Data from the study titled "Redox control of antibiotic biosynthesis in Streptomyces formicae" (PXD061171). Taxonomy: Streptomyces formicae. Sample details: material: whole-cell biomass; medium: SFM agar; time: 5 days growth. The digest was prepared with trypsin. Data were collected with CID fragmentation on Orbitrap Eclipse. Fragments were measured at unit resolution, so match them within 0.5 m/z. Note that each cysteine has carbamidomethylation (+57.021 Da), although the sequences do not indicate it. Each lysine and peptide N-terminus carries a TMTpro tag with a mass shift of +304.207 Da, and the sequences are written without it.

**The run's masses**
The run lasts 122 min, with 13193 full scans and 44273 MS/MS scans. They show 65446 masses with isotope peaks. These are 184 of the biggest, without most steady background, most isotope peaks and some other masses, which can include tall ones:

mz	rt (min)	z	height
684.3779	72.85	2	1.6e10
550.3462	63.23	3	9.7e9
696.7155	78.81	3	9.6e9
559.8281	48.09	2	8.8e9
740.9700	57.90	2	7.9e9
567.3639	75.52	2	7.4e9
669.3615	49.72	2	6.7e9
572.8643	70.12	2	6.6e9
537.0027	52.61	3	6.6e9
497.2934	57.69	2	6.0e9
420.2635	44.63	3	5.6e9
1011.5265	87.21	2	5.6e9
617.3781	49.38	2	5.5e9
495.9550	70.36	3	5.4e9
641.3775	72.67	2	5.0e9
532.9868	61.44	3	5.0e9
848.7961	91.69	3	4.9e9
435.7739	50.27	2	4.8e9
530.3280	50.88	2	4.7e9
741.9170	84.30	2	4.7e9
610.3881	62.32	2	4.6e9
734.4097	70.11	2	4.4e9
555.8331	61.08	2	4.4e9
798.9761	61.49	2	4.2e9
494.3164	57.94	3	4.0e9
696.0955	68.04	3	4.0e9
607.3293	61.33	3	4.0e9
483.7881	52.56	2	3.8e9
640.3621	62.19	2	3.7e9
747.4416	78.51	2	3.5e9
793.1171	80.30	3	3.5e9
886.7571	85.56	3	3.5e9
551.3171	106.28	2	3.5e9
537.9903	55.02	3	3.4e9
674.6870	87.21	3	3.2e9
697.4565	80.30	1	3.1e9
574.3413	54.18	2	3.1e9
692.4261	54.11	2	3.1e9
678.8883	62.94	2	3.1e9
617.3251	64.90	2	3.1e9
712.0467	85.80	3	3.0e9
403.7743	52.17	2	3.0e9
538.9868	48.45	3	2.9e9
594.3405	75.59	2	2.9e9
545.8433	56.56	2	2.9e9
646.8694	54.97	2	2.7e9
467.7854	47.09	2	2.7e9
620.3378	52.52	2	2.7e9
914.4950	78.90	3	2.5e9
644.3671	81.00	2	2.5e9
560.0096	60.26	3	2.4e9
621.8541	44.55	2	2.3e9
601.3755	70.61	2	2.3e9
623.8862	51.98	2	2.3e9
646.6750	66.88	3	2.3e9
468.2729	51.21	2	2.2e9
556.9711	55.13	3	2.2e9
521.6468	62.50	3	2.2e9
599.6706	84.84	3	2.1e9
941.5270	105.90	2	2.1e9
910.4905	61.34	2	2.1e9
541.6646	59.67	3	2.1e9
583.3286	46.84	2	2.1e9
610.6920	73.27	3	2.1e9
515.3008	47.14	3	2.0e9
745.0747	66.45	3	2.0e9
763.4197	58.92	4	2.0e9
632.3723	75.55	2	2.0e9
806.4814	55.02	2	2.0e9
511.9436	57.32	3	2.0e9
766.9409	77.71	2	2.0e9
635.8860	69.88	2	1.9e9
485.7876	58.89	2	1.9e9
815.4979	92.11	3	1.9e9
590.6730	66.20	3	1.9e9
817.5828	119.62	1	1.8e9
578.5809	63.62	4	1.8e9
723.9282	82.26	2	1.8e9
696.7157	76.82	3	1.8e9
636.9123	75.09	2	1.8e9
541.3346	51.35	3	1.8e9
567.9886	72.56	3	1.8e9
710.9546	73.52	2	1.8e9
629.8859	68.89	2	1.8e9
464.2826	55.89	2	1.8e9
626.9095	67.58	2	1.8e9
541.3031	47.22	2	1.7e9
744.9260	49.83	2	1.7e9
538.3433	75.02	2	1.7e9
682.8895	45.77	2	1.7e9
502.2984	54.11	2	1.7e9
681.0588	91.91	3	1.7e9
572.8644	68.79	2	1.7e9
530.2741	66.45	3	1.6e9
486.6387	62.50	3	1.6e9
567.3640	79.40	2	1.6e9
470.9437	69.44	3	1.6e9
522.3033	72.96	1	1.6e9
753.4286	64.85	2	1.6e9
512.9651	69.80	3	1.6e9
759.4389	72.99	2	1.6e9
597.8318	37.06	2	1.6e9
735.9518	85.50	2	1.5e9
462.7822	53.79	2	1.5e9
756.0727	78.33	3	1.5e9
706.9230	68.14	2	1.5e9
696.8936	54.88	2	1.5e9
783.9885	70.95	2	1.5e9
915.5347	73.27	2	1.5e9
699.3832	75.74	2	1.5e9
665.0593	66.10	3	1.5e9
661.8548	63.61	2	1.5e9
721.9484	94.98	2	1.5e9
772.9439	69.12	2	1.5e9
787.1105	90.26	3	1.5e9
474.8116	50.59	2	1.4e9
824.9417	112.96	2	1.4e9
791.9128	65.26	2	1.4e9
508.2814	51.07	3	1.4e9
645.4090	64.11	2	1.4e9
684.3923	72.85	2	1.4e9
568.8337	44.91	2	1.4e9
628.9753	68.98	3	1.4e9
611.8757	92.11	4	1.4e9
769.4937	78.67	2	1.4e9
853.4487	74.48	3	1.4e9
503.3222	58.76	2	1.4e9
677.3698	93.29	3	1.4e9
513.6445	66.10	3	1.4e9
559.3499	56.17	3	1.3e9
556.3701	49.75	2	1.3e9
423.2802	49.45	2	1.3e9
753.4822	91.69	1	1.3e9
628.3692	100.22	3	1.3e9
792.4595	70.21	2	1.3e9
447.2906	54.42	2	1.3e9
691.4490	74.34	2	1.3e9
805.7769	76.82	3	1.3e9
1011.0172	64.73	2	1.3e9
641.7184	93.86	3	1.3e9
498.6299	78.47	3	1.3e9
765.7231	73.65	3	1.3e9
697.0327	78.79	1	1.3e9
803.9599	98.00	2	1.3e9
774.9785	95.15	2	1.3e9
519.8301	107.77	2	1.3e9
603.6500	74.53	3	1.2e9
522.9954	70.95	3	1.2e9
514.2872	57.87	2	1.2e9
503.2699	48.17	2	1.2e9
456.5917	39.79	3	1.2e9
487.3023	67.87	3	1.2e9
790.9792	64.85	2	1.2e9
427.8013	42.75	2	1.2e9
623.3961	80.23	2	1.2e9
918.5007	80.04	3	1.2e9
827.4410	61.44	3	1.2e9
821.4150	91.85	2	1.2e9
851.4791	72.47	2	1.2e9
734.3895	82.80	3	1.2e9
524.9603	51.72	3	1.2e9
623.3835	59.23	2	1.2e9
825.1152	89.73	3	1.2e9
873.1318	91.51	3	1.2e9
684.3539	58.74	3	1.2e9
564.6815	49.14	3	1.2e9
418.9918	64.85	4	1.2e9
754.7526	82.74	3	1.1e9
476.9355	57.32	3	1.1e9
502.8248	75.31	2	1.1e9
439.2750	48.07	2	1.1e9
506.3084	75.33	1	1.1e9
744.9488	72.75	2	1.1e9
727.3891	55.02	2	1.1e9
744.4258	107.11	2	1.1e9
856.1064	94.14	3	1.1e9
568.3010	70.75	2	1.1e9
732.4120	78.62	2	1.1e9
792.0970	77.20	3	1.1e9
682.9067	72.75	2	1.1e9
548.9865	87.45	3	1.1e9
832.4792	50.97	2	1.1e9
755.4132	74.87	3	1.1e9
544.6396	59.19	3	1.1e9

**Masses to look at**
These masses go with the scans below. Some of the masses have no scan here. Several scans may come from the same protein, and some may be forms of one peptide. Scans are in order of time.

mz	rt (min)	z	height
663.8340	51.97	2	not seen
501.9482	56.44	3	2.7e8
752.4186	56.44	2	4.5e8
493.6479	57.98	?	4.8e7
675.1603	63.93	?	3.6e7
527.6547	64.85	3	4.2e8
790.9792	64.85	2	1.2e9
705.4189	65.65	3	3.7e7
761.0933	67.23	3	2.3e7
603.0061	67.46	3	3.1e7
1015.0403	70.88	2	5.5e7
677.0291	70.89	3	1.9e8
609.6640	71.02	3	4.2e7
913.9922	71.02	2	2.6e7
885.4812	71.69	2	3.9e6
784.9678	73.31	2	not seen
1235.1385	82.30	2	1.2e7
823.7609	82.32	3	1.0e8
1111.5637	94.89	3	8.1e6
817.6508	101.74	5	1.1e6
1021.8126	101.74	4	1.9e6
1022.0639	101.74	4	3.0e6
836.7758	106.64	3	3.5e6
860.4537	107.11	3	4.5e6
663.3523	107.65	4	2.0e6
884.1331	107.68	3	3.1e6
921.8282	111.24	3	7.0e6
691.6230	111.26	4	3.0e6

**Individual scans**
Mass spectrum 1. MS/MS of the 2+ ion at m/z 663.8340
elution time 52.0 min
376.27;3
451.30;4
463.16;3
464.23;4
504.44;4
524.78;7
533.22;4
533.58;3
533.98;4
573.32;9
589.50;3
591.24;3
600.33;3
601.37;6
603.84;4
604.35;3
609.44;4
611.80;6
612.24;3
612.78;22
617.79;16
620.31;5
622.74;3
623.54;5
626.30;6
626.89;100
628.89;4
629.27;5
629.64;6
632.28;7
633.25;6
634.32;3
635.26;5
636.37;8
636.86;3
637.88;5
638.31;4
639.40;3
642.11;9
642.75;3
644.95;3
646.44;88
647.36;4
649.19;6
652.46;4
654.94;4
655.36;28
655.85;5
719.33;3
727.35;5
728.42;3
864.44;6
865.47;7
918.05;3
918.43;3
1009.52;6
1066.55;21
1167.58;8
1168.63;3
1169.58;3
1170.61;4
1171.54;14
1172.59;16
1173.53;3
Proposed sequence: ASATTQGSGWG - medium, 75%; alternatively anything else - very low, 25%
From: Superoxide dismutase (KY5_2762, A0A291Q7L3), if the peptide is right
Interpreted peaks: 376.27 (b1), 573.32 (y6-H2O), 591.24 (y6), 635.26 (b4)

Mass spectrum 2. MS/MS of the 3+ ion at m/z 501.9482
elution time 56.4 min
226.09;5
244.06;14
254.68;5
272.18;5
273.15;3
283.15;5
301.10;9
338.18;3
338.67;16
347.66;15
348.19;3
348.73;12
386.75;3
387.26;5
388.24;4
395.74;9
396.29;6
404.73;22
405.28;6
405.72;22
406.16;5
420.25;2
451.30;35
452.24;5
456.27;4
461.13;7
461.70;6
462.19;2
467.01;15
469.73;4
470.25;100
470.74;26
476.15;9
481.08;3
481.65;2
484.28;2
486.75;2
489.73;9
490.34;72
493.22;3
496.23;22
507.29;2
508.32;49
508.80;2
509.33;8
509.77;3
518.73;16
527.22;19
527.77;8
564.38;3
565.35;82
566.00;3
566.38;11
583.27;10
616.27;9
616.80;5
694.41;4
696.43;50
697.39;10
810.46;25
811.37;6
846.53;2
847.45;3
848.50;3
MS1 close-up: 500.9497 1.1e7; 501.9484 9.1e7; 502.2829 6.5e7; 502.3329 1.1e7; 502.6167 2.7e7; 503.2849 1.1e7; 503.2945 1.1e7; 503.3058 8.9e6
Proposed sequence: DYLNEGGK - high, 99%
From: Zinc carboxypeptidase (KY5_1872c, A0A291Q522)
Interpreted peaks: 338.67 (y4-H2O++), 347.66 (y4++), 395.74 (y5-H2O++), 404.73 (y5++), 405.72 (b4++), 420.25 (b1), 451.30 (y1), 470.25 (b5++), 489.73 (b6-H2O++), 490.34 (y2-H2O), 496.23 (precursor-H2O+++), 508.32 (y2), 527.22 (b7++), 565.35 (y3), 583.27 (b2), 694.41 (y4), 696.43 (b3), 697.39 (b3 M+1), 810.46 (b4), 811.37 (b4 M+1)

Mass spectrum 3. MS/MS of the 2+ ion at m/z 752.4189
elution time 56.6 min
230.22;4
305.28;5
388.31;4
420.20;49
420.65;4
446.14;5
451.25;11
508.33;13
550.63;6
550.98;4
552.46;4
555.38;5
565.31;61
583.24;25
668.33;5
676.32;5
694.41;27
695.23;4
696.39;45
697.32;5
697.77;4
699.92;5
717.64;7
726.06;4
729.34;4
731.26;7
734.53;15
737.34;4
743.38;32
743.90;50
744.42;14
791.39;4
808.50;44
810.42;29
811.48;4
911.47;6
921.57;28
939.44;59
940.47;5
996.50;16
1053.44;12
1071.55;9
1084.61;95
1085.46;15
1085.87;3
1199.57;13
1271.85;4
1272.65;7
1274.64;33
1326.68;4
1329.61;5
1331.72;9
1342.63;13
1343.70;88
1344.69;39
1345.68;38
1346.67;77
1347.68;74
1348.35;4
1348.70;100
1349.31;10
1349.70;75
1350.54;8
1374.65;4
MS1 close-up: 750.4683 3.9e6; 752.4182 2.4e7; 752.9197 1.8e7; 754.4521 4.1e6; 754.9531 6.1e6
The same neutral mass as scan 2, at another charge and at about the same time. Recurring here: scan 2's b1, b2, b3, b4, y1, y2 and y4.
Proposed sequence: DYLNEGGK - high, 99%
From: Zinc carboxypeptidase (KY5_1872c, A0A291Q522)
Interpreted peaks: 420.20 (b1), 451.25 (y1), 508.33 (y2), 555.38 (a2), 565.31 (y3 or b2-H2O), 583.24 (b2), 668.33 (a3), 676.32 (y4-H2O), 694.41 (y4), 695.23 (y4 M+1), 696.39 (b3), 697.32 (b3 M+1), 743.90 (precursor-H2O++), 791.39 (y5-NH3), 808.50 (y5), 810.42 (b4), 811.48 (b4 M+1), 911.47 (a5), 921.57 (y6), 939.44 (b5), 940.47 (b5 M+1), 996.50 (b6), 1053.44 (b7), 1084.61 (y7), 1085.46 (y7 M+1)

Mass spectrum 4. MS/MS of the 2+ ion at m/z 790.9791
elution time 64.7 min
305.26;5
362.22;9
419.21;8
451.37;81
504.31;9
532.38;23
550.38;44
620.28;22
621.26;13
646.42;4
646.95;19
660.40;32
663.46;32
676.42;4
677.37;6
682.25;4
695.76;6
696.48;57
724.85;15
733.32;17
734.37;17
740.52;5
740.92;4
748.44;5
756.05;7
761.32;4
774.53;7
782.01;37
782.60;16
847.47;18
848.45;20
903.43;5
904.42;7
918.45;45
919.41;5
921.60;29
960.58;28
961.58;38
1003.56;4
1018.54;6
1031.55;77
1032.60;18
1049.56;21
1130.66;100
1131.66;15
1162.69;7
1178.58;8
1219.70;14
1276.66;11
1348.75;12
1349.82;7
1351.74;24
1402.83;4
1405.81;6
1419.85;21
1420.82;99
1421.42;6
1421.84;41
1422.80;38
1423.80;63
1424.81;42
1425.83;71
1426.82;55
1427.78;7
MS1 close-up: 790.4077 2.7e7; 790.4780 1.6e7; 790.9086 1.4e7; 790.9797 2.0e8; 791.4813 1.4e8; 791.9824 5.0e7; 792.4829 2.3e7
Proposed sequence: GGLQEEIVK - high, 99%
From: Zinc carboxypeptidase (KY5_1872c, A0A291Q522)
Interpreted peaks: 362.22 (b1), 419.21 (b2), 451.37 (y1), 504.31 (a3), 532.38 (b3), 550.38 (y2), 646.42 (y3-NH3), 660.40 (b4), 663.46 (y3), 774.53 (y4-H2O), 782.01 (precursor-H2O++), 918.45 (b6), 919.41 (b6 M+1), 921.60 (y5), 1003.56 (a7), 1031.55 (b7), 1049.56 (y6), 1130.66 (b8), 1131.66 (b8 M+1), 1162.69 (y7), 1219.70 (y8)

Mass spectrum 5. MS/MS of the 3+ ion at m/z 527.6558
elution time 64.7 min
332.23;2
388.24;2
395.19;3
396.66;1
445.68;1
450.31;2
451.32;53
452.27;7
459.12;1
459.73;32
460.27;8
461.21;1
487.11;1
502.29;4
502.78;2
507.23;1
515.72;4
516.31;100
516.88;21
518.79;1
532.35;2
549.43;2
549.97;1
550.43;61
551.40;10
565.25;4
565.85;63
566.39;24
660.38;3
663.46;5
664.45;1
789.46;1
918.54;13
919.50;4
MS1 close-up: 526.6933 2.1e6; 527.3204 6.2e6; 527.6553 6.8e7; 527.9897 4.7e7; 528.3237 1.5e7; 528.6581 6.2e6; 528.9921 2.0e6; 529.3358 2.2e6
The same neutral mass as scan 4, at another charge and at about the same time. Recurring here: scan 4's b4, b6, y1, y2 and y3.
Proposed sequence: GGLQEEIVK - high, 99%
From: Zinc carboxypeptidase (KY5_1872c, A0A291Q522)
Interpreted peaks: 332.23 (y3++), 395.19 (b5++), 451.32 (y1), 459.73 (b6++), 516.31 (b7++), 550.43 (y2), 551.40 (y2 M+1), 565.85 (b8++), 660.38 (b4), 663.46 (y3), 664.45 (y3 M+1), 789.46 (b5), 918.54 (b6), 919.50 (b6 M+1)

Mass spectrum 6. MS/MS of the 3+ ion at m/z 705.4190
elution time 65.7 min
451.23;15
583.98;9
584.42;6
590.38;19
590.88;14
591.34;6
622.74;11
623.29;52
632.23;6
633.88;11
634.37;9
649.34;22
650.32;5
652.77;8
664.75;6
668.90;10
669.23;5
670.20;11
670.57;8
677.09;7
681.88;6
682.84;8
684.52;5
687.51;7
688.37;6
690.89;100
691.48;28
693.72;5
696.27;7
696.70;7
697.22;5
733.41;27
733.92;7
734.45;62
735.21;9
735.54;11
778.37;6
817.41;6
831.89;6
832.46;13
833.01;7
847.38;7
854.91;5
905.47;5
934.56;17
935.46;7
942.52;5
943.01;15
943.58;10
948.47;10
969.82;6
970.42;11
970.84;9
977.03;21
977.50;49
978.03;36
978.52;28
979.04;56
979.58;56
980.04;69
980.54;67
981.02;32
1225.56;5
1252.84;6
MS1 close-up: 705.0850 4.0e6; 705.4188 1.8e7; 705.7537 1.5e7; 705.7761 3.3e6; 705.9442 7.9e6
Proposed sequence: TQDEGLKPWK - high, 99%
From: Zinc carboxypeptidase (KY5_1872c, A0A291Q522)
Interpreted peaks: 451.23 (y1), 583.98 (y4++), 649.34 (b3), 650.32 (b3 M+1), 668.90 (y6++), 690.89 (b7++), 733.41 (y7++), 734.45 (y3), 778.37 (b4), 817.41 (b5-H2O), 832.46 (b9++), 854.91 (y9++), 948.47 (b6)

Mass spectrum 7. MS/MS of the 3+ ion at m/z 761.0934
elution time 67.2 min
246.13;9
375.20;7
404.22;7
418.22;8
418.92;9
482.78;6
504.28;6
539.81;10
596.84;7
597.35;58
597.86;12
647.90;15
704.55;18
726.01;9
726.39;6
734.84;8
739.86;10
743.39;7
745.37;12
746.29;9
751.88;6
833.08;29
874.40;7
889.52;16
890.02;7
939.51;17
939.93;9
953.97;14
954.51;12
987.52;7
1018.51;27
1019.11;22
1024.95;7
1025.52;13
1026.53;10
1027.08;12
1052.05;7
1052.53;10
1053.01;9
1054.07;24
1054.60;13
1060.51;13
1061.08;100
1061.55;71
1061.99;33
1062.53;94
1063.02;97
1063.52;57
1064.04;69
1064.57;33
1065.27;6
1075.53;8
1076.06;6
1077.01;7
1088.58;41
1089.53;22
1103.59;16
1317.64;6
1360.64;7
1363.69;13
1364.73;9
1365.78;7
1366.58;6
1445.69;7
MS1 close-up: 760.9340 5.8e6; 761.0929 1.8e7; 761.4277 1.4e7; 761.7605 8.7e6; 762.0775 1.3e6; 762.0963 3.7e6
Proposed sequence: VKGANDTLEQLEEAR - high, 99%
From: Superoxide dismutase (KY5_2762, A0A291Q7L3)
Interpreted peaks: 246.13 (y2), 375.20 (y3), 404.22 (b1), 418.92 (b2++), 482.78 (b4++), 504.28 (y4), 539.81 (b5++), 597.35 (b6++), 647.90 (b7++), 704.55 (b8++), 745.37 (y6), 833.08 (b10++), 874.40 (y7), 889.52 (b11++), 939.51 (y14++), 953.97 (b12++), 987.52 (y8), 1018.51 (b13++), 1054.07 (b14++), 1088.58 (y9), 1089.53 (y9 M+1), 1317.64 (y11), 1445.69 (y13)

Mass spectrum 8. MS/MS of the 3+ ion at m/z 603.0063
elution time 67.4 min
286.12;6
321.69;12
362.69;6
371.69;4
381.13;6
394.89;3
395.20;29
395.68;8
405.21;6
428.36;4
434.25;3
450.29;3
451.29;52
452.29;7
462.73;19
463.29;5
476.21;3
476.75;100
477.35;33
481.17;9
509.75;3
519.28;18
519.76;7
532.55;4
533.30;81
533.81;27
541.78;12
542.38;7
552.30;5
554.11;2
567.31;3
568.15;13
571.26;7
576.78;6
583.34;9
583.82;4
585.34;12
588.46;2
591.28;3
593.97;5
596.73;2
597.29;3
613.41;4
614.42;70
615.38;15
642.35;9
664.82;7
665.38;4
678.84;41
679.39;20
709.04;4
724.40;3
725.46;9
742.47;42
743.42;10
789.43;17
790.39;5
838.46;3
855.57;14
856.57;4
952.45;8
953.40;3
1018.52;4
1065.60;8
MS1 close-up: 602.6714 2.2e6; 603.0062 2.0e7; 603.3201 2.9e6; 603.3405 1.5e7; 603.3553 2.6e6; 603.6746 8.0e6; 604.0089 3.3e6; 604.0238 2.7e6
Proposed sequence: EHAFYLQYK - high, 99%
From: Superoxide dismutase (KY5_2762, A0A291Q7L3)
Interpreted peaks: 321.69 (b3++), 371.69 (y3++), 395.20 (b4++), 428.36 (y4++), 434.25 (b1), 451.29 (y1), 452.29 (y1 M+1), 476.75 (b5++), 509.75 (y5++), 533.30 (b6++), 571.26 (b2), 583.34 (y6++), 614.42 (y2), 615.38 (y2 M+1), 642.35 (b3), 678.84 (b8++), 724.40 (y3-H2O), 725.46 (y3-NH3), 742.47 (y3), 743.42 (y3 M+1), 789.43 (b4), 790.39 (b4 M+1), 838.46 (y4-NH3), 855.57 (y4), 856.57 (y4 M+1), 952.45 (b5), 953.40 (b5 M+1), 1018.52 (y5), 1065.60 (b6)

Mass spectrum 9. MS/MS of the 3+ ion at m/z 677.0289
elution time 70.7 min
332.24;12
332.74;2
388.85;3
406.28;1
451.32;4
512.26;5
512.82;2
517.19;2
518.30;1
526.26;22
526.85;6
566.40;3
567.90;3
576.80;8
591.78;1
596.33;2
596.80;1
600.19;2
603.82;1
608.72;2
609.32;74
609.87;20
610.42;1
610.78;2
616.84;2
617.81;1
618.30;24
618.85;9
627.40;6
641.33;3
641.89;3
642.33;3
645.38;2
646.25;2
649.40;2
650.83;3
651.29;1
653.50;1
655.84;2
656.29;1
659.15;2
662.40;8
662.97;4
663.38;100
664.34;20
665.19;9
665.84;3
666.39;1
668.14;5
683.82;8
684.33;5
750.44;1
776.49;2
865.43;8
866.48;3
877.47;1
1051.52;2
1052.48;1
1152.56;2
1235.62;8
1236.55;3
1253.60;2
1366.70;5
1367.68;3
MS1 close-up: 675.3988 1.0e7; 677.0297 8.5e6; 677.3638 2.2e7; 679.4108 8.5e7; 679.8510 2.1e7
Proposed sequence: TTGADDWTTLPDK - high, 99%
From: Zinc carboxypeptidase (KY5_1872c, A0A291Q522)
Interpreted peaks: 332.24 (y3++), 388.85 (y4++), 406.28 (b1), 451.32 (y1), 526.26 (b7++), 566.40 (y2), 567.90 (b8-H2O++), 576.80 (b8++), 618.30 (b9-H2O++ or b4-NH3), 627.40 (b9++), 663.38 (y3), 664.34 (y3 M+1), 683.82 (b10++), 750.44 (b5), 776.49 (y4), 865.43 (b6), 866.48 (b6 M+1), 1051.52 (b7), 1052.48 (b7 M+1), 1152.56 (b8), 1235.62 (b9-H2O), 1236.55 (b9-H2O M+1), 1253.60 (b9), 1366.70 (b10), 1367.68 (b10 M+1)

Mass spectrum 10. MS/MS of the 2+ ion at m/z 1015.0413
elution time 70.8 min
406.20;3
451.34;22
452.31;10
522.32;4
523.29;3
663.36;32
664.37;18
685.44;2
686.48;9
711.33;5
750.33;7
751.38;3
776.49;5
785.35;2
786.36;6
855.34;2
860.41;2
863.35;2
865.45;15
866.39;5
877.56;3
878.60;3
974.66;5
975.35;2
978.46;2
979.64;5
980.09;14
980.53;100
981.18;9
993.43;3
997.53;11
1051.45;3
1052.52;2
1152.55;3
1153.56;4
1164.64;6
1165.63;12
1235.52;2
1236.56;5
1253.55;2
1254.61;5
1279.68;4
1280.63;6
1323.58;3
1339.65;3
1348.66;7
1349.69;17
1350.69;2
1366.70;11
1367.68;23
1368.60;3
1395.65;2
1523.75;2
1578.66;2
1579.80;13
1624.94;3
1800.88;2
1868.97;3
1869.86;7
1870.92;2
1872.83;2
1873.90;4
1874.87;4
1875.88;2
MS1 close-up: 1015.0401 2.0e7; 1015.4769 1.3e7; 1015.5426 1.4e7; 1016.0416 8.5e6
The same neutral mass as scan 9, in a different charge state and at about the same time. Recurring here: scan 9's b6, b7, b8, b9, b10, y1, y3 and y4.
Proposed sequence: TTGADDWTTLPDK - high, 99%
From: Zinc carboxypeptidase (KY5_1872c, A0A291Q522)
Interpreted peaks: 406.20 (b1), 451.34 (y1), 663.36 (y3), 664.37 (y3 M+1), 750.33 (b5), 751.38 (b5 M+1), 776.49 (y4), 860.41 (y5-NH3), 865.45 (b6), 866.39 (b6 M+1), 877.56 (y5), 1051.45 (b7), 1052.52 (b7 M+1), 1152.55 (b8), 1164.64 (y7), 1235.52 (b9-H2O), 1236.56 (b9-NH3), 1253.55 (b9), 1279.68 (y8), 1348.66 (b10-H2O), 1349.69 (b10-NH3), 1350.69 (b10-NH3 M+1), 1366.70 (b10)

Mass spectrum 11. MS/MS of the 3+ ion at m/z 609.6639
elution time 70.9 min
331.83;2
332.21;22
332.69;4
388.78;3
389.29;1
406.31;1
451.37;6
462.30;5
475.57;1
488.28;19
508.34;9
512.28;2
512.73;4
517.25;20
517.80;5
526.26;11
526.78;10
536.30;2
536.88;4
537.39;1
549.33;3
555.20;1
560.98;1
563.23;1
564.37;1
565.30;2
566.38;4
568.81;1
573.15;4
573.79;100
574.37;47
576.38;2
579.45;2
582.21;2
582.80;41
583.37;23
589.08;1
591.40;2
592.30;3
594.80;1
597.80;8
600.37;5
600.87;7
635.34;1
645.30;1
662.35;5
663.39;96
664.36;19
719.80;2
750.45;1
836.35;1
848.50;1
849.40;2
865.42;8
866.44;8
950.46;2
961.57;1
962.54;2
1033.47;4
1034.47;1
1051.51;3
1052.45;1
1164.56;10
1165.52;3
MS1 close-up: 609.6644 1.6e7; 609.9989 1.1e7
Against scan 9, this peptide measures about 202.10 Da lighter. Shared peaks include scan 9's y1, y2, y3 and y4++. Shifted by that mass, divided by the ion's charge: that scan's b7 to 849.40 (b5 here), b8 to 950.46 (b6 here), b9 to 1051.51 (b7 here), b9++ to 526.26 (b7++ here), b10 to 1164.56 (b8 here).
Proposed sequence: GADDWTTLPDK - high, 99%
From: Zinc carboxypeptidase (KY5_1872c, A0A291Q522)
Interpreted peaks: 332.21 (y3++ or b4++), 388.78 (y4++), 451.37 (y1), 517.25 (b7-H2O++), 526.26 (b7++), 549.33 (y2-NH3), 566.38 (y2), 573.79 (b8-H2O++ or y7-H2O++), 582.80 (y7++ or b8++), 663.39 (y3), 664.36 (y3 M+1), 849.40 (b5), 950.46 (b6), 1033.47 (b7-H2O), 1034.47 (b7-H2O M+1), 1051.51 (b7), 1052.45 (b7 M+1), 1164.56 (b8), 1165.52 (b8 M+1)

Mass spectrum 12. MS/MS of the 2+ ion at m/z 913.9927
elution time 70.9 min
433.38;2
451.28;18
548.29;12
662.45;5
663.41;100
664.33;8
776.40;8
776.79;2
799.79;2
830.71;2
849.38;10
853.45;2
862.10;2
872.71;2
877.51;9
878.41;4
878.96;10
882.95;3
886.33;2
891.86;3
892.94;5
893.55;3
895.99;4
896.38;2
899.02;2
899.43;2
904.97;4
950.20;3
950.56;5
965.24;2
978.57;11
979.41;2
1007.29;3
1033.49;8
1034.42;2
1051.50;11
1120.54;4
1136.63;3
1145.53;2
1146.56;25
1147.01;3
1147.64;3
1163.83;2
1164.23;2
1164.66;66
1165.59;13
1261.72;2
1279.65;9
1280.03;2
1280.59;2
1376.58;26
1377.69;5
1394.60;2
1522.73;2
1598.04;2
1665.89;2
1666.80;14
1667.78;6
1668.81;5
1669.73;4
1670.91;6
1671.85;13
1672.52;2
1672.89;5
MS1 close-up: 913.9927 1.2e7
Same neutral mass as scan 11, in a different charge state and at about the same time. Recurring here: scan 11's b5, b6, b7, y1 and y3.
Proposed sequence: GADDWTTLPDK - high, 99%
From: Zinc carboxypeptidase (KY5_1872c, A0A291Q522)
Interpreted peaks: 451.28 (y1), 548.29 (b3), 663.41 (y3), 664.33 (y3 M+1), 776.40 (y4), 849.38 (b5), 877.51 (y5), 878.41 (y5 M+1), 904.97 (precursor-H2O++), 950.56 (b6), 978.57 (y6), 979.41 (y6 M+1), 1033.49 (b7-H2O), 1034.42 (b7-H2O M+1), 1051.50 (b7), 1136.63 (a8), 1146.56 (b8-H2O), 1164.66 (y7), 1165.59 (y7 M+1), 1279.65 (y8), 1376.58 (b10)

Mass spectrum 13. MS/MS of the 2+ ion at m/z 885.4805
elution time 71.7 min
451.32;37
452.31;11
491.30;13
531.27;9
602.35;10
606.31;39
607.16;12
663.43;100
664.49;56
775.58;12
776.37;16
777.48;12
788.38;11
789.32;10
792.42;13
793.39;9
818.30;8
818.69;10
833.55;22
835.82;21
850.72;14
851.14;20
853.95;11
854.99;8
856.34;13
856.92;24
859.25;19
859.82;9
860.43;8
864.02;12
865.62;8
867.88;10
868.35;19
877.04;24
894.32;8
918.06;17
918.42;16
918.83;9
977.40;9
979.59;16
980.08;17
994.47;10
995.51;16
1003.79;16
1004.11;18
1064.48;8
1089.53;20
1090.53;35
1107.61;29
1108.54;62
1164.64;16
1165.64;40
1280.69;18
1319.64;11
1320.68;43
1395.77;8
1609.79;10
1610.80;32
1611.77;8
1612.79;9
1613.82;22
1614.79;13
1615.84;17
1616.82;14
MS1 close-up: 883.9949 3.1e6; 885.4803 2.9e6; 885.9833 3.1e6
Against scan 11, the neutral mass is about 57.02 Da lighter. Shared peaks include scan 11's y1 and y3. Shifted by that mass: that scan's b5 to 792.42 (b4 here), b7 to 994.47 (b6 here), b8 to 1107.61 (b7 here).
Proposed sequence: ADDWTTLPDK - high, 99%
From: Zinc carboxypeptidase (KY5_1872c, A0A291Q522)
Interpreted peaks: 451.32 (y1), 452.31 (y1 M+1), 491.30 (b2), 606.31 (b3), 607.16 (b3 M+1), 663.43 (y3), 664.49 (y3 M+1), 776.37 (y4), 792.42 (b4), 994.47 (b6), 1089.53 (b7-H2O), 1107.61 (b7), 1164.64 (y7), 1319.64 (b9)

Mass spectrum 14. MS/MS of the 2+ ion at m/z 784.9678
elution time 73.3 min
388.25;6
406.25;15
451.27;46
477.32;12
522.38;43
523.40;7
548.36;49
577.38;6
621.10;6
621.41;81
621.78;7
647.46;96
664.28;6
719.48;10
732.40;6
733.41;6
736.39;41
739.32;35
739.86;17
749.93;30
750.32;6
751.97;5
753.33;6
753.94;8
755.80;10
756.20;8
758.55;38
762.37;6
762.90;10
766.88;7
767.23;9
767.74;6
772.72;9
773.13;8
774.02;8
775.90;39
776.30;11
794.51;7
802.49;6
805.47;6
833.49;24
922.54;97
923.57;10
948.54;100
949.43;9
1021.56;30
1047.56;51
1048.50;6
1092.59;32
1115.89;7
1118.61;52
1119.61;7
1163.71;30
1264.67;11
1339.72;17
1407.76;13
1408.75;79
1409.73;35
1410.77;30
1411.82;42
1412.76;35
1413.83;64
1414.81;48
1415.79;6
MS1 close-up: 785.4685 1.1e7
Proposed sequence: TAAVWDVAK - high, 99%
From: Zinc carboxypeptidase (KY5_1872c, A0A291Q522)
Interpreted peaks: 406.25 (b1), 451.27 (y1), 477.32 (b2), 522.38 (y2), 523.40 (y2 M+1), 548.36 (b3), 621.41 (y3), 647.46 (b4), 719.48 (y4-NH3), 736.39 (y4), 775.90 (precursor-H2O++), 805.47 (a5), 833.49 (b5), 922.54 (y5), 923.57 (y5 M+1), 948.54 (b6), 949.43 (b6 M+1), 1021.56 (y6), 1047.56 (b7), 1048.50 (b7 M+1), 1092.59 (y7), 1118.61 (b8), 1119.61 (b8 M+1), 1163.71 (y8)

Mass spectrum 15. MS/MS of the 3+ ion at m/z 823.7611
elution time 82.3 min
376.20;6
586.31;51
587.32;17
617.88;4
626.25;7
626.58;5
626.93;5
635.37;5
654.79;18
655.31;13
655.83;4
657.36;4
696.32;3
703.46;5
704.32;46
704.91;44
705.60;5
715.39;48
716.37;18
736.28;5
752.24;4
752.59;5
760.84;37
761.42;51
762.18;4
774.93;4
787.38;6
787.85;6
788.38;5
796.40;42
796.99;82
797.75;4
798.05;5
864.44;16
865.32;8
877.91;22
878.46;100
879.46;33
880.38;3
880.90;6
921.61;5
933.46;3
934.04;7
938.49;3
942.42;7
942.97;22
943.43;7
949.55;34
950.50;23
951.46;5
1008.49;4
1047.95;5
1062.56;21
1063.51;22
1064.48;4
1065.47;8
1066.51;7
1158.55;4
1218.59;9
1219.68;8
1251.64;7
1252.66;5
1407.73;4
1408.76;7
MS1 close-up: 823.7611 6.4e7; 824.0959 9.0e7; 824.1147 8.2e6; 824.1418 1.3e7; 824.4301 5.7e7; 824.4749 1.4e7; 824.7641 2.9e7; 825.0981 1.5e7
Proposed sequence: ASATTQGSGWGVLAYEPLSNR - high, 99%
From: Superoxide dismutase (KY5_2762, A0A291Q7L3)
Interpreted peaks: 586.31 (y5), 587.32 (y5 M+1), 635.37 (b4), 654.79 (b11++), 704.32 (b12++), 715.39 (y6), 716.37 (y6 M+1), 736.28 (b5), 760.84 (b13++), 774.93 (y14++), 787.38 (b14-H2O++), 796.40 (b14++), 864.44 (b6), 865.32 (b6 M+1), 877.91 (b15++), 878.46 (y7), 879.46 (y7 M+1), 921.61 (b7), 933.46 (b16-H2O++), 942.97 (b16++), 949.55 (y8), 950.50 (y8 M+1), 1008.49 (b8), 1062.56 (y9), 1065.47 (b9), 1066.51 (b9 M+1), 1218.59 (y11), 1219.68 (y11 M+1), 1251.64 (b10), 1252.66 (b10 M+1), 1407.73 (b12)

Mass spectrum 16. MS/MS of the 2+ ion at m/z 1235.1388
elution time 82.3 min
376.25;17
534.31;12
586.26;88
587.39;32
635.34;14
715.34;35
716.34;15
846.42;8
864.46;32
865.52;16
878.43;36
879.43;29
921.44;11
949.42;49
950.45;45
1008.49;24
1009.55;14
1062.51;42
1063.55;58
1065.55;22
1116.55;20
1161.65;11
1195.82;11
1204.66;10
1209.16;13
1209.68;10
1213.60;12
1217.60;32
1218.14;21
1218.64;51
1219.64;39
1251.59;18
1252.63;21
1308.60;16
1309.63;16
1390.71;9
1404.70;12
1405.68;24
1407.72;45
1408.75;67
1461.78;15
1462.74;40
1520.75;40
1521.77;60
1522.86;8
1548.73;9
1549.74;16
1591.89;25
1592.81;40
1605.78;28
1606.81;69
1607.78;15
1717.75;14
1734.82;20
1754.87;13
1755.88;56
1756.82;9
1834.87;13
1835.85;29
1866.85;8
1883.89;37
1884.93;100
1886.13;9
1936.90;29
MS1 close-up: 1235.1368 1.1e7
Same neutral mass as scan 15, in a different charge state and at about the same time. The peaks in common include that scan's b10, b12, y5, y6, y7, y8, y9 and y11.
Proposed sequence: ASATTQGSGWGVLAYEPLSNR - high, 99%
From: Superoxide dismutase (KY5_2762, A0A291Q7L3)
Interpreted peaks: 376.25 (b1 or y3), 534.31 (b3), 586.26 (y5), 587.39 (y5 M+1), 635.34 (b4), 715.34 (y6), 716.34 (y6 M+1), 846.42 (b6-H2O), 864.46 (b6), 865.52 (b6 M+1), 878.43 (y7), 921.44 (b7), 949.42 (y8), 1008.49 (b8), 1009.55 (b8 M+1), 1062.51 (y9), 1065.55 (b9), 1161.65 (y10), 1218.64 (y11), 1219.64 (y11 M+1), 1251.59 (b10), 1308.60 (b11), 1309.63 (b11 M+1), 1390.71 (b12-NH3), 1404.70 (y12), 1407.72 (b12), 1461.78 (y13), 1520.75 (b13), 1548.73 (y14), 1591.89 (b14), 1605.78 (y15), 1754.87 (b15), 1834.87 (y17), 1866.85 (b16-NH3), 1883.89 (b16)

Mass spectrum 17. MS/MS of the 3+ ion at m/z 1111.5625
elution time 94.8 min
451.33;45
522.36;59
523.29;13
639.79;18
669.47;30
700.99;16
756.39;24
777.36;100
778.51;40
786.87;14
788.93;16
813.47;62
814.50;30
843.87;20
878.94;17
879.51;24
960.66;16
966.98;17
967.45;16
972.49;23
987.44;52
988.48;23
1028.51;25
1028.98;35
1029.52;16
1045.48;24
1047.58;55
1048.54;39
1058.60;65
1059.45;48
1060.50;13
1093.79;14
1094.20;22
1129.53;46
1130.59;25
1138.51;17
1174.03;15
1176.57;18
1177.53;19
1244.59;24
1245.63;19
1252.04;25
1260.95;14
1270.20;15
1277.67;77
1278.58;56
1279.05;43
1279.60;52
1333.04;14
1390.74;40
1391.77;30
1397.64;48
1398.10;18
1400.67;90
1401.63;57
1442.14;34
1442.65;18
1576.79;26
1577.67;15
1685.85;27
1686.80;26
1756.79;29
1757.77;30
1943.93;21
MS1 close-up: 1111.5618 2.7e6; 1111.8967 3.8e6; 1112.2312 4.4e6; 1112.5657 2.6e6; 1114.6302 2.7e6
Proposed sequence: DGGGGEPLAADGVGDLADAITESFGSFAK - high, 99%
From: Superoxide dismutase (KY5_2762, A0A291Q7L3)
Interpreted peaks: 451.33 (y1), 522.36 (y2), 523.29 (y2 M+1), 639.79 (y9++), 669.47 (y3), 700.99 (b13++), 756.39 (y4), 777.36 (b6), 778.51 (b6 M+1), 786.87 (b15++), 788.93 (y12++), 813.47 (y5), 814.50 (y5 M+1), 843.87 (b16++), 878.94 (b17++), 960.66 (y6), 966.98 (y16++), 987.44 (b8), 988.48 (b8 M+1), 1028.98 (b20++), 1045.48 (y18++), 1047.58 (y7), 1048.54 (y7 M+1), 1058.60 (b9), 1059.45 (b9 M+1), 1093.79 (y19-H2O++), 1129.53 (b10), 1130.59 (b10 M+1), 1138.51 (y20++), 1174.03 (y21++), 1176.57 (y8), 1244.59 (b11), 1245.63 (b11 M+1), 1260.95 (b24++), 1277.67 (y9), 1278.58 (y9 M+1), 1279.05 (y23++), 1333.04 (b26++), 1390.74 (y10), 1391.77 (y10 M+1), 1400.67 (b13), 1401.63 (b13 M+1), 1442.14 (b28++), 1576.79 (y12), 1577.67 (y12 M+1), 1685.85 (b16), 1686.80 (b16 M+1), 1756.79 (b17), 1757.77 (b17 M+1)

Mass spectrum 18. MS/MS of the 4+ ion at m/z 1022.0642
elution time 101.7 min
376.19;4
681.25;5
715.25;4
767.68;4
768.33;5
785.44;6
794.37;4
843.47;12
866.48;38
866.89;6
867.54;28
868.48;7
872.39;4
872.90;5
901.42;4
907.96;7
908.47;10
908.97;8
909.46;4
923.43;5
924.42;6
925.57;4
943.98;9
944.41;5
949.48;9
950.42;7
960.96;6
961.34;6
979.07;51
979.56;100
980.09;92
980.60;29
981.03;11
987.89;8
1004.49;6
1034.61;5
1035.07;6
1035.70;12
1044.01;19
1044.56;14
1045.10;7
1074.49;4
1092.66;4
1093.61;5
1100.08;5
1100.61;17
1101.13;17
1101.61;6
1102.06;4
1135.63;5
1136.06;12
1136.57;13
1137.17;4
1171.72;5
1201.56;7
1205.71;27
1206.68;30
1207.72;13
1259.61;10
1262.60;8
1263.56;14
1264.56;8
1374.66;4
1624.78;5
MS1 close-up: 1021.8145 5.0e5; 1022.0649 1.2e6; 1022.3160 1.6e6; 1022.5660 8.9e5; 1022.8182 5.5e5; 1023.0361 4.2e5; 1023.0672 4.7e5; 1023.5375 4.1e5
Proposed sequence: AIYTLPELPYDYAALEPVINPQIIELHHDK picked at isotope +1 - fairly high, 85%; alternatively anything else - very low, 15%
From: Superoxide dismutase (KY5_2762, A0A291Q7L3)
Interpreted peaks: 376.19 (b1), 767.68 (y10++), 866.48 (b5), 979.56 (y14++), 1034.61 (y15-H2O++), 1044.01 (y15++), 1092.66 (b7), 1100.61 (y16++), 1136.06 (y17++), 1205.71 (b8)

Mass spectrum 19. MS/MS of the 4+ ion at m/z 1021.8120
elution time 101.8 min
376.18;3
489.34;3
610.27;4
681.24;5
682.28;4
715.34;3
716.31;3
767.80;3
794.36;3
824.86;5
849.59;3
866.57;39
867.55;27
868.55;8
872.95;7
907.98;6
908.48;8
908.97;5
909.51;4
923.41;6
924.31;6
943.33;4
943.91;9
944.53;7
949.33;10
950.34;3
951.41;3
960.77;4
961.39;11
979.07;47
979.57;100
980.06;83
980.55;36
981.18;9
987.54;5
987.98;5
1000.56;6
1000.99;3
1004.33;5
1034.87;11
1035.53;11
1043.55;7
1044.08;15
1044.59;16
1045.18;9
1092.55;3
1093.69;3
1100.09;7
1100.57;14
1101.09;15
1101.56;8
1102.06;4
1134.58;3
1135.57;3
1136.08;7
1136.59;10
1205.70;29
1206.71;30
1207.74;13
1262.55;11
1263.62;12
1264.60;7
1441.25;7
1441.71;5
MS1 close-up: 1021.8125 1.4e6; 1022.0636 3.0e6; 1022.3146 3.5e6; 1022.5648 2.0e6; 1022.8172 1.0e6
Proposed sequence: AIYTLPELPYDYAALEPVINPQIIELHHDK - fairly high, 90%
From: Superoxide dismutase (KY5_2762, A0A291Q7L3)
Interpreted peaks: 376.18 (b1), 489.34 (b2), 866.57 (b5), 867.55 (b5 M+1), 979.07 (y14++), 1044.08 (y15++), 1092.55 (b7), 1100.57 (y16++), 1135.57 (y17++), 1205.70 (b8)

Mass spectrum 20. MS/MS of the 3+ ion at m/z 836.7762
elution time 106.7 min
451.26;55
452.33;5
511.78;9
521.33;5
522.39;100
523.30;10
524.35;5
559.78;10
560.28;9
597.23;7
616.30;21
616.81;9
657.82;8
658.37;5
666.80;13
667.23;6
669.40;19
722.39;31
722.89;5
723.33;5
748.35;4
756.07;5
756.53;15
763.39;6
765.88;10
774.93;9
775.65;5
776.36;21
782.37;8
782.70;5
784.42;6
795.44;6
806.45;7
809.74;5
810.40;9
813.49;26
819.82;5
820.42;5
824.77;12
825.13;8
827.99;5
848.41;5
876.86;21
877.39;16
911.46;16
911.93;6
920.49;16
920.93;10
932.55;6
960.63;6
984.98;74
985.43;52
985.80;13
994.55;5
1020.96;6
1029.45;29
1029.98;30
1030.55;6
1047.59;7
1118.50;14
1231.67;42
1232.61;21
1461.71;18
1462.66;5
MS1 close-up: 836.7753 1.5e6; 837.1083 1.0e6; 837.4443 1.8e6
Relative to scan 17, this peptide measures about 824.36 Da lighter. The peaks in common include scan 17's y1, y2, y3, y4, y5 and y6. Shifted by that mass, divided by the ion's charge: that scan's b17 to 932.55 (b7 here), b20++ to 616.30 (b10++ here), b24++ to 848.41 (b14++ here), b26++ to 920.49 (b16++ here), b28++ to 1029.98 (b18++ here).
Proposed sequence: DGVGDLADAITESFGSFAK - high, 99%
From: Superoxide dismutase (KY5_2762, A0A291Q7L3)
Interpreted peaks: 451.26 (y1), 452.33 (y1 M+1), 522.39 (y2), 523.30 (y2 M+1), 559.78 (b9++), 616.30 (b10++), 657.82 (b11-H2O++), 666.80 (b11++), 669.40 (y3), 722.39 (b12-H2O++ or y11-H2O++), 748.35 (b5), 756.53 (y4), 765.88 (b13-H2O++), 774.93 (b13++), 795.44 (y5-H2O), 813.49 (y5), 824.77 (y13++), 848.41 (b14++), 876.86 (b15++), 911.46 (b16-H2O++), 920.49 (b16++), 932.55 (b7), 960.63 (y6), 984.98 (b17-H2O++), 1029.98 (b18++), 1118.50 (b9), 1231.67 (b10), 1232.61 (b10 M+1), 1461.71 (b12 or y11)

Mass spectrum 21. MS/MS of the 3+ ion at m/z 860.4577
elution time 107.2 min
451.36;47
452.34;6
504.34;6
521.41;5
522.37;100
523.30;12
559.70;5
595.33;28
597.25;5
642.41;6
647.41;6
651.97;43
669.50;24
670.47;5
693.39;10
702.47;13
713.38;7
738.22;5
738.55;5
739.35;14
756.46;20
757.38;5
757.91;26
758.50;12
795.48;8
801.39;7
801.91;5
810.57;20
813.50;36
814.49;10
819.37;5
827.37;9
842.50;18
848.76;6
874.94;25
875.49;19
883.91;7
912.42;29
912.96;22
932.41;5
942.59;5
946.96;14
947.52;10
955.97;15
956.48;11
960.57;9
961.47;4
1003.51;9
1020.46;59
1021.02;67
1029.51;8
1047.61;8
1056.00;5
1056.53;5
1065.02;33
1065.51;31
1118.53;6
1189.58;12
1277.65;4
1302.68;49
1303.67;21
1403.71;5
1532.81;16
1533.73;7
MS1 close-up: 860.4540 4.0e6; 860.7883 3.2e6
Against scan 20, this peptide measures about 71.04 Da heavier. Shared peaks include scan 20's y1, y2, y3, y4, y5 and y6. Shifted by that mass, divided by the ion's charge: scan 20's b5 to 819.37 (b6 here), b7 to 1003.51 (b8 here), b9 to 1189.58 (b10 here), b9++ to 595.33 (b10++ here), b10 to 1302.68 (b11 here).
Proposed sequence: ADGVGDLADAITESFGSFAK - high, 99%
From: Superoxide dismutase (KY5_2762, A0A291Q7L3)
Interpreted peaks: 451.36 (y1), 452.34 (y1 M+1), 504.34 (y2-H2O), 522.37 (y2), 523.30 (y2 M+1), 595.33 (b10++), 647.41 (b4), 651.97 (b11++), 669.50 (y3), 670.47 (y3 M+1), 693.39 (b12-H2O++), 702.47 (b12++), 738.55 (y4-H2O), 739.35 (y4-NH3), 756.46 (y4), 757.38 (y4 M+1), 757.91 (b13-H2O++), 795.48 (y5-H2O), 810.57 (b14++), 813.50 (y5), 814.49 (y5 M+1), 819.37 (b6), 874.94 (b15-H2O++), 883.91 (b15++), 912.42 (b16++), 932.41 (b7), 942.59 (y6-H2O), 946.96 (b17-H2O++), 955.97 (b17++), 960.57 (y6), 961.47 (y6 M+1), 1003.51 (b8), 1020.46 (b18-H2O++), 1047.61 (y7), 1056.00 (b19-H2O++), 1065.02 (b19++), 1118.53 (b9), 1189.58 (b10), 1277.65 (y9), 1302.68 (b11), 1303.67 (b11 M+1), 1403.71 (b12), 1532.81 (b13), 1533.73 (b13 M+1)

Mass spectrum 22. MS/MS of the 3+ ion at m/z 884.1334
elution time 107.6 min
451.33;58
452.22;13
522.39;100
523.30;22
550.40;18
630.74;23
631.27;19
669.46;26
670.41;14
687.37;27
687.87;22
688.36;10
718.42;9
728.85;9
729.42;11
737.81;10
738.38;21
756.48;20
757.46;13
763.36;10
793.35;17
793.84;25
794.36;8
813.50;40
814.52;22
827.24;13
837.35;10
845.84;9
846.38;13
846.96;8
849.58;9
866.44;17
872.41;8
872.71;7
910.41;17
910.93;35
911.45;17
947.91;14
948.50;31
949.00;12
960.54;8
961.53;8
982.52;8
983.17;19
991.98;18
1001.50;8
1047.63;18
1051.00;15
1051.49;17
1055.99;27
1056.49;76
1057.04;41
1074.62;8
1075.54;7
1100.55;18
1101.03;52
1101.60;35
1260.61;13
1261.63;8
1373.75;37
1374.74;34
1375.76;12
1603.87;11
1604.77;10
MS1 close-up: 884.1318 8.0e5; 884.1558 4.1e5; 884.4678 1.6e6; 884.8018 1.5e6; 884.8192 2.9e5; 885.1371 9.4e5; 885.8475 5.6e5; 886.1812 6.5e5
Compared with scan 21, the neutral mass is about 71.03 Da heavier. Shared peaks include that scan's y1, y2, y3, y4, y5, y6 and y7. Shifted by that mass, divided by the ion's charge: that scan's b4 to 718.42 (b5 here), b8 to 1074.62 (b9 here), b10 to 1260.61 (b11 here), b11 to 1373.75 (b12 here), b12++ to 737.81 (b13++ here).
Proposed sequence: AADGVGDLADAITESFGSFAK - high, 99%
From: Superoxide dismutase (KY5_2762, A0A291Q7L3)
Interpreted peaks: 451.33 (y1), 452.22 (y1 M+1), 522.39 (y2), 523.30 (y2 M+1), 669.46 (y3), 670.41 (y3 M+1), 718.42 (b5), 737.81 (b13++), 756.48 (y4), 813.50 (y5), 814.52 (y5 M+1), 845.84 (b15++), 947.91 (b17++), 960.54 (y6), 982.52 (b18-H2O++), 991.98 (b18++), 1047.63 (y7), 1074.62 (b9), 1101.03 (b20++), 1260.61 (b11), 1261.63 (b11 M+1), 1373.75 (b12), 1374.74 (b12 M+1), 1603.87 (b14), 1604.77 (b14 M+1)

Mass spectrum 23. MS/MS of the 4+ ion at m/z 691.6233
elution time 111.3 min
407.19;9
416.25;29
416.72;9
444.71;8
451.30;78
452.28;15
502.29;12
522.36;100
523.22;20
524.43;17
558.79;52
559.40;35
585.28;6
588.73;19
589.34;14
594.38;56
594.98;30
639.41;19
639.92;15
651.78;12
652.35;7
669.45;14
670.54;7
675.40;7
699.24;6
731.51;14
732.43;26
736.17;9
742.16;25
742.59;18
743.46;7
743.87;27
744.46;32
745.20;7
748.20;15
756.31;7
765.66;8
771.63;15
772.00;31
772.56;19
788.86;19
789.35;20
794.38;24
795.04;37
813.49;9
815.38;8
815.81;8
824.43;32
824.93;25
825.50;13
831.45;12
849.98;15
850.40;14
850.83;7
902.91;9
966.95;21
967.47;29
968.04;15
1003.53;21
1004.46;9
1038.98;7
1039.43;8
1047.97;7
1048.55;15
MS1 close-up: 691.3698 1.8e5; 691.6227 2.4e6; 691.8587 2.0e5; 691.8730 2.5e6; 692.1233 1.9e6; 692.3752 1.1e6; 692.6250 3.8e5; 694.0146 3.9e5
Relative to scan 22, the neutral mass is about 113.09 Da heavier. Recurring here: scan 22's y1, y2, y3, y4 and y5. Shifted by that mass, divided by the ion's charge: that scan's b5 to 831.45 (b6 here), b13++ to 794.38 (b14++ here).
Proposed sequence: LAADGVGDLADAITESFGSFAK - high, 99%
From: Superoxide dismutase (KY5_2762, A0A291Q7L3)
Interpreted peaks: 451.30 (y1), 452.28 (y1 M+1), 522.36 (y2), 523.22 (y2 M+1), 594.38 (b10++), 651.78 (b11++), 669.45 (y3), 670.54 (y3 M+1), 675.40 (b4), 731.51 (y11++), 732.43 (b5), 743.87 (b13++), 756.31 (y4), 788.86 (y12++), 794.38 (b14++), 813.49 (y5), 815.38 (y13-H2O++), 824.43 (y13++), 831.45 (b6), 966.95 (y16++ or b17-H2O++), 1003.53 (b8), 1004.46 (b8 M+1), 1038.98 (b19-H2O++), 1047.97 (b19++)

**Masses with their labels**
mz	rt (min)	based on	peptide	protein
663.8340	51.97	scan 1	ASATTQGSGWG (uncertain)	Superoxide dismutase (A0A291Q7L3), if the peptide is right
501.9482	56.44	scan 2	DYLNEGGK	Zinc carboxypeptidase (A0A291Q522)
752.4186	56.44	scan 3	DYLNEGGK	Zinc carboxypeptidase (A0A291Q522)
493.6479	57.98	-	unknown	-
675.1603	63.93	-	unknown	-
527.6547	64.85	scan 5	GGLQEEIVK	Zinc carboxypeptidase (A0A291Q522)
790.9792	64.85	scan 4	GGLQEEIVK	Zinc carboxypeptidase (A0A291Q522)
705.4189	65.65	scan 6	TQDEGLKPWK	Zinc carboxypeptidase (A0A291Q522)
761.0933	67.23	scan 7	VKGANDTLEQLEEAR	Superoxide dismutase (A0A291Q7L3)
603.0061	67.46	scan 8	EHAFYLQYK	Superoxide dismutase (A0A291Q7L3)
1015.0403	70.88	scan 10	TTGADDWTTLPDK	Zinc carboxypeptidase (A0A291Q522)
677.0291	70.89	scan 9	TTGADDWTTLPDK	Zinc carboxypeptidase (A0A291Q522)
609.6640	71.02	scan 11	GADDWTTLPDK	Zinc carboxypeptidase (A0A291Q522)
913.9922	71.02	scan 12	GADDWTTLPDK	Zinc carboxypeptidase (A0A291Q522)
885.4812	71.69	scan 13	ADDWTTLPDK	Zinc carboxypeptidase (A0A291Q522)
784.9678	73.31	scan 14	TAAVWDVAK	Zinc carboxypeptidase (A0A291Q522)
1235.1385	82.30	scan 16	ASATTQGSGWGVLAYEPLSNR	Superoxide dismutase (A0A291Q7L3)
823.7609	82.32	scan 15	ASATTQGSGWGVLAYEPLSNR	Superoxide dismutase (A0A291Q7L3)
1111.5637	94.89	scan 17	DGGGGEPLAADGVGDLADAITESFGSFAK	Superoxide dismutase (A0A291Q7L3)
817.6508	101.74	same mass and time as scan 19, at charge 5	AIYTLPELPYDYAALEPVINPQIIELHHDK	Superoxide dismutase (A0A291Q7L3)
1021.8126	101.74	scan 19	AIYTLPELPYDYAALEPVINPQIIELHHDK	Superoxide dismutase (A0A291Q7L3)
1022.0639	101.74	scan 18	AIYTLPELPYDYAALEPVINPQIIELHHDK picked at isotope +1	Superoxide dismutase (A0A291Q7L3)
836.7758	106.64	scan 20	DGVGDLADAITESFGSFAK	Superoxide dismutase (A0A291Q7L3)
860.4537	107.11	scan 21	ADGVGDLADAITESFGSFAK	Superoxide dismutase (A0A291Q7L3)
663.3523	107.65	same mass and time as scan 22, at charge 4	AADGVGDLADAITESFGSFAK	Superoxide dismutase (A0A291Q7L3)
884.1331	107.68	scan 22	AADGVGDLADAITESFGSFAK	Superoxide dismutase (A0A291Q7L3)
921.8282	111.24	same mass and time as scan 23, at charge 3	LAADGVGDLADAITESFGSFAK	Superoxide dismutase (A0A291Q7L3)
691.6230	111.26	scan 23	LAADGVGDLADAITESFGSFAK	Superoxide dismutase (A0A291Q7L3)

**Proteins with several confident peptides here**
- Scans 2, 3, 4, 5, 6, 9, 10, 11, 12, 13 and 14: 7 peptides of Zinc carboxypeptidase (KY5_1872c, A0A291Q522). These scans cover residues 127-135, 497-506, 591-599, 634-641 and 798-810 of its 985 residues.
- Scans 7, 8, 15, 16, 17, 18, 19, 20, 21, 22 and 23: 9 peptides of Superoxide dismutase (KY5_2762, A0A291Q7L3). These scans cover residues 2-31, 37-51, 88-116, 124-144 and 171-179 of its 216 residues. Scan 1 may belong here too.